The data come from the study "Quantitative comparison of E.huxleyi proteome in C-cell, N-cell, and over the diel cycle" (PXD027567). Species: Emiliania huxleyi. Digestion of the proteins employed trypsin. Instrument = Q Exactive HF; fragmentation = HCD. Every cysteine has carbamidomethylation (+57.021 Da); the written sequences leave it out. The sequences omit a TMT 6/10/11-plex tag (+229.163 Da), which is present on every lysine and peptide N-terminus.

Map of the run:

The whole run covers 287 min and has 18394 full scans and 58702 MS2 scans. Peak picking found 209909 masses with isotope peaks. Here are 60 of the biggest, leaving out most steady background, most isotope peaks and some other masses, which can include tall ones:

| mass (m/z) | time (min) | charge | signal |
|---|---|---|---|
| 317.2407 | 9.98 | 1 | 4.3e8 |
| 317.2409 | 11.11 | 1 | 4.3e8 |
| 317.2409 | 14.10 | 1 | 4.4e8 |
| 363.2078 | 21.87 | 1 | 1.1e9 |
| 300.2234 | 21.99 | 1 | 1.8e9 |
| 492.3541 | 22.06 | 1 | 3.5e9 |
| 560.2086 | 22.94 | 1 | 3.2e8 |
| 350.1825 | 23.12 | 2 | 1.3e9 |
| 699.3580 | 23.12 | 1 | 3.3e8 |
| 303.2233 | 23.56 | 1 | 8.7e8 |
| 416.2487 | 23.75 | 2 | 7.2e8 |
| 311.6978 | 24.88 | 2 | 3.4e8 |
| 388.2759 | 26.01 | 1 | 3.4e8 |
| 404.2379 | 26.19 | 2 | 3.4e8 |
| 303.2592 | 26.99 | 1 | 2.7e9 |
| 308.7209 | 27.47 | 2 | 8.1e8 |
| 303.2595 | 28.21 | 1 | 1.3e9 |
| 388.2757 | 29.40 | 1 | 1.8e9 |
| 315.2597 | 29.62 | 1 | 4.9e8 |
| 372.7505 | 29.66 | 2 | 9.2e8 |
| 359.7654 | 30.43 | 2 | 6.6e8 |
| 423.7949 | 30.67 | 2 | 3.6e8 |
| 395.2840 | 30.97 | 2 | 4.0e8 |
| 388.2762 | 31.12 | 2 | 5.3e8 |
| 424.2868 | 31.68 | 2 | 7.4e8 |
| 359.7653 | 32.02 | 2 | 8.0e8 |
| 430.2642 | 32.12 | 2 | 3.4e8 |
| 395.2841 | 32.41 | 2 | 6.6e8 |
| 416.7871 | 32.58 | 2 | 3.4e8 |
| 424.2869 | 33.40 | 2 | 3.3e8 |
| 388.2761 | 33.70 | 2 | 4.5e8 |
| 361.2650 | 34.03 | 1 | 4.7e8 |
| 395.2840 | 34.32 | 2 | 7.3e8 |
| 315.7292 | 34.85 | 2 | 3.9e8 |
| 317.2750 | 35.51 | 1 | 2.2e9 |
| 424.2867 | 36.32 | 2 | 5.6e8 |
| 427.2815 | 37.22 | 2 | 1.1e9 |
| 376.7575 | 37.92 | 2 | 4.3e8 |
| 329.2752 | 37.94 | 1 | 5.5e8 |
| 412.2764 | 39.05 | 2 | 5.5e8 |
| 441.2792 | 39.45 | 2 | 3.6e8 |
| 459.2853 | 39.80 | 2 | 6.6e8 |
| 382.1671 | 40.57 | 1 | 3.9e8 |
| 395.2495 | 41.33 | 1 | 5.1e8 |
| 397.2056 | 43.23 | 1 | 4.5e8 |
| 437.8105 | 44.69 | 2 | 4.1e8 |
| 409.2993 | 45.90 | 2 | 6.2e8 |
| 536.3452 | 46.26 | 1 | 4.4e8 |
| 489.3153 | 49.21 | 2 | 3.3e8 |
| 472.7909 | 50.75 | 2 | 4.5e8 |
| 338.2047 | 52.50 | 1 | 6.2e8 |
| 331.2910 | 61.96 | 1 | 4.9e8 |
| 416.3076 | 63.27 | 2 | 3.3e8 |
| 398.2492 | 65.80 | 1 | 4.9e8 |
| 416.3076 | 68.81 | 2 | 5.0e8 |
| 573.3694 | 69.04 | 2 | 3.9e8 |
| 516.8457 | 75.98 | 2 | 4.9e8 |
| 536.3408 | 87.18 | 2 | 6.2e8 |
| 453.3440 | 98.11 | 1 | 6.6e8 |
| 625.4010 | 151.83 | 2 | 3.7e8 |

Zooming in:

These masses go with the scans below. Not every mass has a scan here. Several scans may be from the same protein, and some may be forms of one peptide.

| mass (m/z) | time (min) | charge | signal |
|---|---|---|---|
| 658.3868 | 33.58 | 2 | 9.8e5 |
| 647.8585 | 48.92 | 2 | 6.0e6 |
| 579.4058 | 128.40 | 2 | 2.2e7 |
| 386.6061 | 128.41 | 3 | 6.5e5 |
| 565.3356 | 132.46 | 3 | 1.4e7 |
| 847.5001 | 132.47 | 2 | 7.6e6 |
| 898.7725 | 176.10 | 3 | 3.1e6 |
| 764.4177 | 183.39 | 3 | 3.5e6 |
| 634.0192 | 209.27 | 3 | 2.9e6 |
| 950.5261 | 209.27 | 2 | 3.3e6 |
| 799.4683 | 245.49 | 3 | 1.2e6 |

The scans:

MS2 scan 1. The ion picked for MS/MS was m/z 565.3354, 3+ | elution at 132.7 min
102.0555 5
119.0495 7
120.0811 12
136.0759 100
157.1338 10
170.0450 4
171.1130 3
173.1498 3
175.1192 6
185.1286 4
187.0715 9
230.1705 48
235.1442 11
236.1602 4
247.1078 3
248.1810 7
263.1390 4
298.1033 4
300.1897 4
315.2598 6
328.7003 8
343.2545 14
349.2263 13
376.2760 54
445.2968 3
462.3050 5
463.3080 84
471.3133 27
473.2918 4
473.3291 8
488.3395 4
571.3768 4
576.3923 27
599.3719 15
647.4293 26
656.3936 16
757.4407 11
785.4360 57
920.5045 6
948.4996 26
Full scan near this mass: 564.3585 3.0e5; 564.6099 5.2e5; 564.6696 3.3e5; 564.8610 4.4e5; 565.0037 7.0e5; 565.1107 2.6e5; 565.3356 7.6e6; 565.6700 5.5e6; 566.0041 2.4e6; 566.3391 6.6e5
Proposed peptide: LQQGEYVALSK - 0.99
Fragment matches: 136.0759 [immonium Y], 463.3080 [y2], 785.4360 [b5], 376.2760 [y1], 230.1705 [intact tag], 471.3133 [b2], 576.3923 [y3], 647.4293 [y4], 948.4996 [b6], 656.3936 [b4], 599.3719 [b3], 343.2545 [b1], 235.1442 [int YV-CO], 757.4407 [a5], 157.1338 [int AL-CO], 187.0715 [int GE], 315.2598 [a1], 920.5045 [a6], 102.0555 [immonium E], 263.1390 [int YV], 571.3768 [a3], 185.1286 [int AL], 171.1130 [int VA], 445.2968 [y2-H2O]

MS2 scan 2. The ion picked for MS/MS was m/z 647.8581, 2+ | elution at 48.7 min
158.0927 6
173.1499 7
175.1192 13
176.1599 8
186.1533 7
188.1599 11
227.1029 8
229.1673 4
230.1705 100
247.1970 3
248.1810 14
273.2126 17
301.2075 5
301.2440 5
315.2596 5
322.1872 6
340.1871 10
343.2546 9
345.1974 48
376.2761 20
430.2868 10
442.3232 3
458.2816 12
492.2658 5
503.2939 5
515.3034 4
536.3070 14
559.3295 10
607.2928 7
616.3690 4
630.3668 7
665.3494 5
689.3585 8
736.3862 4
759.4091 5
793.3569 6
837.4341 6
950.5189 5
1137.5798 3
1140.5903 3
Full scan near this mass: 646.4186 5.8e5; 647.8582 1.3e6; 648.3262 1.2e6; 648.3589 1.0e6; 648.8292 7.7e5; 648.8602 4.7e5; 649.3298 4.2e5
Proposed peptide: DITAECK - 0.99
Fragment matches: 230.1705 [intact tag], 345.1974 [b1], 376.2761 [y1], 536.3070 [y2], 458.2816 [b2], 559.3295 [b3], 430.2868 [a2], 630.3668 [b4], 837.4341 [y5], 950.5189 [y6], 665.3494 [y3], 759.4091 [b5], 736.3862 [y4]

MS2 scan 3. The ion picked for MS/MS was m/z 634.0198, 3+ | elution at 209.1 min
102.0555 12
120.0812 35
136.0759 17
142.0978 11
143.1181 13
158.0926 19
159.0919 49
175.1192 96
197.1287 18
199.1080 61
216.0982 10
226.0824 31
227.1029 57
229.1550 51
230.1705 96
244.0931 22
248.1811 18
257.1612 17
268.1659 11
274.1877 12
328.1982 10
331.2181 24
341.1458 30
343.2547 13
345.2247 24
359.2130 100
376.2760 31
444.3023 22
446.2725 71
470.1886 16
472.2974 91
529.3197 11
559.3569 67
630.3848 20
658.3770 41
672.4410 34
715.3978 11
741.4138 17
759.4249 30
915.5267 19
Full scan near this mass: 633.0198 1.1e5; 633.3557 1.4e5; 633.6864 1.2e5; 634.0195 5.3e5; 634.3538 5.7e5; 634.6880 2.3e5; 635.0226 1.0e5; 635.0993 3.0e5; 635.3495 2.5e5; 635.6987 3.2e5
Proposed peptide: ELWTPENELLTAVR - 0.99
Fragment matches: 359.2130 [b1], 175.1192 [y1], 230.1705 [intact tag], 472.2974 [b2], 446.2725 [y4], 559.3569 [y5], 199.1080 [int TP], 227.1029 [int PE], 159.0919 [immonium W], 658.3770 [b3], 672.4410 [y6], 226.0824 [int EN-H2O], 341.1458 [int PEN], 759.4249 [b4], 331.2181 [a1], 345.2247 [y3], 444.3023 [a2], 244.0931 [int EN], 630.3848 [a3], 158.0926 [y1-NH3], 915.5267 [y8], 257.1612 [y2-NH3], 741.4138 [b4-H2O], 470.1886 [int PENE], 274.1877 [y2], 102.0555 [immonium E], 216.0982 [int EN-CO], 328.1982 [y3-NH3]

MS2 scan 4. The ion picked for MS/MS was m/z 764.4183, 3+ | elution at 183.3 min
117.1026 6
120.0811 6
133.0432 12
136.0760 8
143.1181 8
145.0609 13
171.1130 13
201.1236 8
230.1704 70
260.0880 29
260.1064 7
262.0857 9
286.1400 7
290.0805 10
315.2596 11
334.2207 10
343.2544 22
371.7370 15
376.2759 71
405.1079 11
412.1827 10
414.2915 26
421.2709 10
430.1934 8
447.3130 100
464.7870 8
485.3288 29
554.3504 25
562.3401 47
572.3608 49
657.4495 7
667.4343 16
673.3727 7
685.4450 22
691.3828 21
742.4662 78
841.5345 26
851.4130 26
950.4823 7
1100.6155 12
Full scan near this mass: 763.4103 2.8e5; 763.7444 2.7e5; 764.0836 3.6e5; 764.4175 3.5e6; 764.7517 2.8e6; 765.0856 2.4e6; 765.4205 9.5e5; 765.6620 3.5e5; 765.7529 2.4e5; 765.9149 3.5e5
Proposed peptide: LAASLGVSGDLGAVCEDAK - 0.99
Fragment matches: 447.3130 [y2], 742.4662 [b6], 376.2759 [y1], 230.1704 [intact tag], 572.3608 [b4], 562.3401 [y3], 485.3288 [b3], 260.0880 [int SGD], 414.2915 [b2], 841.5345 [b7], 851.4130 [y5], 554.3504 [b4-H2O], 343.2544 [b1], 685.4450 [b5], 691.3828 [y4], 667.4343 [b5-H2O], 145.0609 [int SG], 171.1130 [int LG], 133.0432 [immonium C(cam)], 1100.6155 [b10], 315.2596 [a1], 405.1079 [int CED], 290.0805 [int CE], 262.0857 [int CE-CO], 143.1181 [int LG-CO], 201.1236 [int SL], 950.4823 [y6], 657.4495 [a5], 286.1400 [int GDL], 260.1064 [int VC], 673.3727 [y4-H2O]

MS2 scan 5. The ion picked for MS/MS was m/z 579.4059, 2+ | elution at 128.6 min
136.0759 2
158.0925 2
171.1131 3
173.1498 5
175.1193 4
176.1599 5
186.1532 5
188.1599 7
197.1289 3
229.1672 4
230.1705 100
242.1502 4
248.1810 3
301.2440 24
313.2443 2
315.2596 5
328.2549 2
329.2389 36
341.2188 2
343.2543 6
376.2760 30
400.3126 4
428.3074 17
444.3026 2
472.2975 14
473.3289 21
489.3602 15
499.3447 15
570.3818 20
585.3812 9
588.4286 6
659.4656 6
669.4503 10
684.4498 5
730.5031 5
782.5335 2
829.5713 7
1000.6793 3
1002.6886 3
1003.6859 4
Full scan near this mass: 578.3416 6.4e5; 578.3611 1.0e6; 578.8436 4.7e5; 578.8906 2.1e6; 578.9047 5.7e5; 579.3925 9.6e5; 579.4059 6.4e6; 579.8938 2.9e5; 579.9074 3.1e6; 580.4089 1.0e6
Proposed peptide: VVAAVLK - 0.98
Fragment matches: 230.1705 [intact tag], 329.2389 [b1], 376.2760 [y1], 301.2440 [a1], 570.3818 [b4], 428.3074 [b2], 499.3447 [b3], 489.3602 [y2], 669.4503 [b5], 829.5713 [y6], 659.4656 [y4], 588.4286 [y3], 730.5031 [y5], 400.3126 [a2], 242.1502 [int VAA], 171.1131 [int VA], 341.2188 [int VAAV], 782.5335 [b6]

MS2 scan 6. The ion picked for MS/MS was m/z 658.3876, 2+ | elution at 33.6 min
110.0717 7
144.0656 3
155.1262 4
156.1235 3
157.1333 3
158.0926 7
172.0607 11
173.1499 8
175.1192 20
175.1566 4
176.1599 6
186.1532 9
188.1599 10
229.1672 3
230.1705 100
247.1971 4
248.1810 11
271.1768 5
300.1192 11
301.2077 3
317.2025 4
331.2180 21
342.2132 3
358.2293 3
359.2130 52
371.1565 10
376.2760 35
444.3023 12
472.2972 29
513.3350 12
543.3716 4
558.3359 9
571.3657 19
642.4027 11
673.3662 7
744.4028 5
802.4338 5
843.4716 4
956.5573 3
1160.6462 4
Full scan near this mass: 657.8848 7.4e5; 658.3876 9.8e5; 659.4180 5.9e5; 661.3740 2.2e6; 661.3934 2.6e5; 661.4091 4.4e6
Proposed peptide: EIVACHK picked at isotope +1 - 0.99
Fragment matches: 230.1705 [intact tag], 359.2130 [b1], 376.2760 [y1], 472.2972 [b2], 331.2180 [a1], 571.3657 [b3], 444.3023 [a2], 513.3350 [y2], 642.4027 [b4], 110.0717 [immonium H], 673.3662 [y3], 744.4028 [y4], 802.4338 [b5], 843.4716 [y5], 543.3716 [a3], 956.5573 [y6]

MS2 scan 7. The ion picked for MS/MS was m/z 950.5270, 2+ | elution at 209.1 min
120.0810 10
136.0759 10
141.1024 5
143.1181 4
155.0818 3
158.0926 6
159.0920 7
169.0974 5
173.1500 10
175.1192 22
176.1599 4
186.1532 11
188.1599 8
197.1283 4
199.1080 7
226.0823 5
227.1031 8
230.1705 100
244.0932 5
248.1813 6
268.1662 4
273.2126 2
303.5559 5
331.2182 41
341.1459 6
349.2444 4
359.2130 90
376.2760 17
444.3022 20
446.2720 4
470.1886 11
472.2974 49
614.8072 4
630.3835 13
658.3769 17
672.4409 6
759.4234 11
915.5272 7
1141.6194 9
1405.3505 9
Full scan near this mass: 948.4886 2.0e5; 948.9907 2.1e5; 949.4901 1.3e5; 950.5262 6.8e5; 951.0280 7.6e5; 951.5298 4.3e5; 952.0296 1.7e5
The same neutral mass as scan 3, at another charge and at about the same time. Recurring here: scan 3's b1, b2, b3, b4, y1, y4, y6 and y8.
Proposed peptide: ELWTPENELLTAVR - 0.99
Fragment matches: 230.1705 [intact tag], 359.2130 [b1], 472.2974 [b2], 331.2182 [a1], 175.1192 [y1], 444.3022 [a2], 658.3769 [b3], 630.3835 [a3], 470.1886 [int PENE], 759.4234 [b4], 1141.6194 [y10], 227.1031 [int PE], 159.0920 [immonium W], 199.1080 [int TP], 915.5272 [y8], 158.0926 [y1-NH3], 341.1459 [int PEN], 672.4409 [y6], 244.0932 [int EN], 226.0823 [int EN-H2O], 446.2720 [y4]

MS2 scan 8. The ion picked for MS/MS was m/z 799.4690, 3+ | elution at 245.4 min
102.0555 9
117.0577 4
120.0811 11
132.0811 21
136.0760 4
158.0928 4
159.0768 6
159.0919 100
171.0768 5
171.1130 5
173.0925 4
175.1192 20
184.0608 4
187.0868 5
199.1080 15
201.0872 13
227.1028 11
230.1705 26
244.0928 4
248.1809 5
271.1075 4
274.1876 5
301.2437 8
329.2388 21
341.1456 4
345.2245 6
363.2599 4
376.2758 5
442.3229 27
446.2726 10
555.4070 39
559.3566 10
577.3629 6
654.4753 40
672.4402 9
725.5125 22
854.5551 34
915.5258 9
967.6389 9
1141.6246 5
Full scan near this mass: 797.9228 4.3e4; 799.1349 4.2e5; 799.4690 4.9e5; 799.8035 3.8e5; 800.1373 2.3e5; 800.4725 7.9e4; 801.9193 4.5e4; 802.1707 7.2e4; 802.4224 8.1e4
Proposed peptide: VILVAELWTPENELLTAVR picked at isotope +1 - 0.99
Fragment matches: 159.0919 [immonium W], 654.4753 [b4], 555.4070 [b3], 854.5551 [b6], 442.3229 [b2], 230.1705 [intact tag], 725.5125 [b5], 329.2388 [b1], 175.1192 [y1], 199.1080 [int TP], 201.0872 [int AE], 227.1028 [int PE], 559.3566 [y5], 446.2726 [y4], 915.5258 [y8], 672.4402 [y6], 102.0555 [immonium E], 967.6389 [b7], 301.2437 [a1], 345.2245 [y3], 171.1130 [int VA], 1141.6246 [y10], 274.1876 [y2], 244.0928 [int EN], 173.0925 [int TA], 158.0928 [y1-NH3], 341.1456 [int PEN]

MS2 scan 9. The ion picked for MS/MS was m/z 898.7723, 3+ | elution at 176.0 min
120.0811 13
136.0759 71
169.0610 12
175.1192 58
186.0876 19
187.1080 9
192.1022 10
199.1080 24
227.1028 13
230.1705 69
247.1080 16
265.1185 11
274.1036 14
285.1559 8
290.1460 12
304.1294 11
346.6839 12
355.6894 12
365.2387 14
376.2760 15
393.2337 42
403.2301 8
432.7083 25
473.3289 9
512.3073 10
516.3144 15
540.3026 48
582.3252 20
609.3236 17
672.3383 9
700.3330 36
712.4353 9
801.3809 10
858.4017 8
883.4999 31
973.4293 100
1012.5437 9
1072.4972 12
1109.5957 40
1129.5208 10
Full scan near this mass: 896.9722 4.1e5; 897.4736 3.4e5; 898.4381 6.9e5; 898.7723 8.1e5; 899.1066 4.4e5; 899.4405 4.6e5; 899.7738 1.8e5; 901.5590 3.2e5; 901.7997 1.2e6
Proposed peptide: YFCTGDVGQYTPEGNLM(+15.99)IIDR - 0.90
Fragment matches: 973.4293 [b6], 136.0759 [immonium Y], 230.1705 [intact tag], 175.1192 [y1], 540.3026 [b2], 393.2337 [b1], 1109.5957 [y10-CH4SO], 700.3330 [b3], 883.4999 [y8-CH4SO], 199.1080 [int TP], 186.0876 [int GQ], 247.1080 [int YT-H2O], 516.3144 [y4], 274.1036 [int TGD], 365.2387 [a1], 120.0811 [immonium F], 227.1028 [int PE], 1072.4972 [b7], 290.1460 [y2], 265.1185 [int YT], 1129.5208 [b8], 801.3809 [b4], 512.3073 [a2], 672.3383 [a3], 1012.5437 [y9-CH4SO], 712.4353 [y6-CH4SO], 403.2301 [y3], 858.4017 [b5], 285.1559 [int VGQ]

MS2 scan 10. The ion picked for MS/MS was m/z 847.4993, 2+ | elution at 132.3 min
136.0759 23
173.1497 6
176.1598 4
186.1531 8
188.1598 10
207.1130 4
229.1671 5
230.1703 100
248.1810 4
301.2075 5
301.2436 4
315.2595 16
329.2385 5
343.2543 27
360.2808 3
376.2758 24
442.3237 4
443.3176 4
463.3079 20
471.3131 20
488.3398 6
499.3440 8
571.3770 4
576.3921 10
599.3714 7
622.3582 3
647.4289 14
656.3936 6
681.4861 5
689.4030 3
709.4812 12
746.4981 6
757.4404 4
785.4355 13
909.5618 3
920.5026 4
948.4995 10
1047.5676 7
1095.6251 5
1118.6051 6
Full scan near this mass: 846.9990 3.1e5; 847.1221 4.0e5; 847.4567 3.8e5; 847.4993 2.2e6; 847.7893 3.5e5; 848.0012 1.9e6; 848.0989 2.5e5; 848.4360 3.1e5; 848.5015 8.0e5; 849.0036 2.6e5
The same neutral mass as scan 1, in a different charge state and at about the same time. Recurring here: scan 1's b3, b4, b5, b6, y1, y2, y3 and y4.
Proposed peptide: LQQGEYVALSK - 0.99
Fragment matches: 230.1703 [intact tag], 343.2543 [b1], 376.2758 [y1], 136.0759 [immonium Y], 463.3079 [y2], 471.3131 [b2], 315.2595 [a1], 647.4289 [y4], 785.4355 [b5], 948.4995 [b6], 576.3921 [y3], 599.3714 [b3], 1047.5676 [b7], 1118.6051 [b8], 746.4981 [y5], 656.3936 [b4], 1095.6251 [y8], 757.4404 [a5], 443.3176 [a2], 920.5026 [a6], 571.3770 [a3], 909.5618 [y6]

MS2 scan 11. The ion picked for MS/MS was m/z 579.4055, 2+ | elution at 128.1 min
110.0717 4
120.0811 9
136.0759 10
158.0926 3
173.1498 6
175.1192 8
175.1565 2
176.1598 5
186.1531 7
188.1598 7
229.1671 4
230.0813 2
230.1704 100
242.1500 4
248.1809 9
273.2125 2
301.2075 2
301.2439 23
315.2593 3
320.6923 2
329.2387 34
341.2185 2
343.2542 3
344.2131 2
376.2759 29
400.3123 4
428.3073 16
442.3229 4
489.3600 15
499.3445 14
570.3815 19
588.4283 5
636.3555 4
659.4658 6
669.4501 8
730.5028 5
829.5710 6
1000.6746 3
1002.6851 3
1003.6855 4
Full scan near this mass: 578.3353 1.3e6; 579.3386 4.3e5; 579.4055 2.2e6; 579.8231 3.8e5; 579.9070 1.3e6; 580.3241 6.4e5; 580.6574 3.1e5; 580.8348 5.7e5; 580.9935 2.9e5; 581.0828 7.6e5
Same precursor as scan 5. The peaks in common include that scan's b4, b5, y1, y2, y3, y4, y5 and y6.
Proposed peptide: VVAAVLK - 0.98
Fragment matches: 230.1704 [intact tag], 329.2387 [b1], 376.2759 [y1], 301.2439 [a1], 570.3815 [b4], 428.3073 [b2], 489.3600 [y2], 499.3445 [b3], 669.4501 [b5], 829.5710 [y6], 659.4658 [y4], 588.4283 [y3], 730.5028 [y5], 242.1500 [int VAA], 400.3123 [a2], 341.2185 [int VAAV]

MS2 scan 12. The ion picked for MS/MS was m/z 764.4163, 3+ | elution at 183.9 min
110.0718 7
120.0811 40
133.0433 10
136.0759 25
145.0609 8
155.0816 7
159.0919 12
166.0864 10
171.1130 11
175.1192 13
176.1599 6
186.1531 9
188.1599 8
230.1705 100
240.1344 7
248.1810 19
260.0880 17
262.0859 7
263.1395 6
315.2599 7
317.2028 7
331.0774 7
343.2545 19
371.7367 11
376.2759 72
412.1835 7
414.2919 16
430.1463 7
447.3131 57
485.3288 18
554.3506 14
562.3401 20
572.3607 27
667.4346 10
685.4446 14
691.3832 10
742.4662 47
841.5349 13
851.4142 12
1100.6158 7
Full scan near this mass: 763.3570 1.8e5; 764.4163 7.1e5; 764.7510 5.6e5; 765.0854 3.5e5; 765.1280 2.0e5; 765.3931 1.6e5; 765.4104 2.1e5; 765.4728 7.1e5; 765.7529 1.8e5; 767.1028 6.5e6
The same precursor as scan 4. Shared peaks include scan 4's b6, b7, b10, y1, y2, y3, y4 and y5.
Proposed peptide: LAASLGVSGDLGAVCEDAK - 0.99
Fragment matches: 230.1705 [intact tag], 376.2759 [y1], 447.3131 [y2], 742.4662 [b6], 572.3607 [b4], 562.3401 [y3], 343.2545 [b1], 485.3288 [b3], 260.0880 [int SGD], 414.2919 [b2], 554.3506 [b4-H2O], 685.4446 [b5], 841.5349 [b7], 851.4142 [y5], 171.1130 [int LG], 691.3832 [y4], 133.0433 [immonium C(cam)], 667.4346 [b5-H2O], 145.0609 [int SG], 315.2599 [a1], 1100.6158 [b10]

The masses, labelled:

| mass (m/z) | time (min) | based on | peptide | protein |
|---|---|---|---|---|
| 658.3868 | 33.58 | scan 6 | EIVACHK picked at isotope +1 | AMP-dependent synthetase/ligase domain-containing protein (R1BZG5) |
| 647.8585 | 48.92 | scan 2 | DITAECK | AMP-dependent synthetase/ligase domain-containing protein (R1BZG5) |
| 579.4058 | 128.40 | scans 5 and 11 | VVAAVLK | AMP-dependent synthetase/ligase domain-containing protein (R1BZG5) |
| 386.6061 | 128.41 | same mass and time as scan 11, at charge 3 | VVAAVLK | AMP-dependent synthetase/ligase domain-containing protein (R1BZG5) |
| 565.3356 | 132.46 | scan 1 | LQQGEYVALSK | AMP-dependent synthetase/ligase domain-containing protein (R1BZG5) |
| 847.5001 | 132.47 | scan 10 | LQQGEYVALSK | AMP-dependent synthetase/ligase domain-containing protein (R1BZG5) |
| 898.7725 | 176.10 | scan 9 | YFCTGDVGQYTPEGNLM(+15.99)IIDR | AMP-dependent synthetase/ligase domain-containing protein (R1BZG5) |
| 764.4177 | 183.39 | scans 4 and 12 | LAASLGVSGDLGAVCEDAK | AMP-dependent synthetase/ligase domain-containing protein (R1BZG5) |
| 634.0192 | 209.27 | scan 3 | ELWTPENELLTAVR | AMP-dependent synthetase/ligase domain-containing protein (R1BZG5) |
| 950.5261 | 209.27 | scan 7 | ELWTPENELLTAVR | AMP-dependent synthetase/ligase domain-containing protein (R1BZG5) |
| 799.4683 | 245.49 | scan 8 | VILVAELWTPENELLTAVR picked at isotope +1 | AMP-dependent synthetase/ligase domain-containing protein (R1BZG5) |

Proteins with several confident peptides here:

- Scans 1, 2, 3, 4, 5, 6, 7, 8, 9, 10, 11 and 12: 8 peptides of AMP-dependent synthetase/ligase domain-containing protein (EMIHUDRAFT_459357, R1BZG5). These scans cover residues 414-434, 441-451, 490-522, 535-553 and 559-565 of its 573 residues.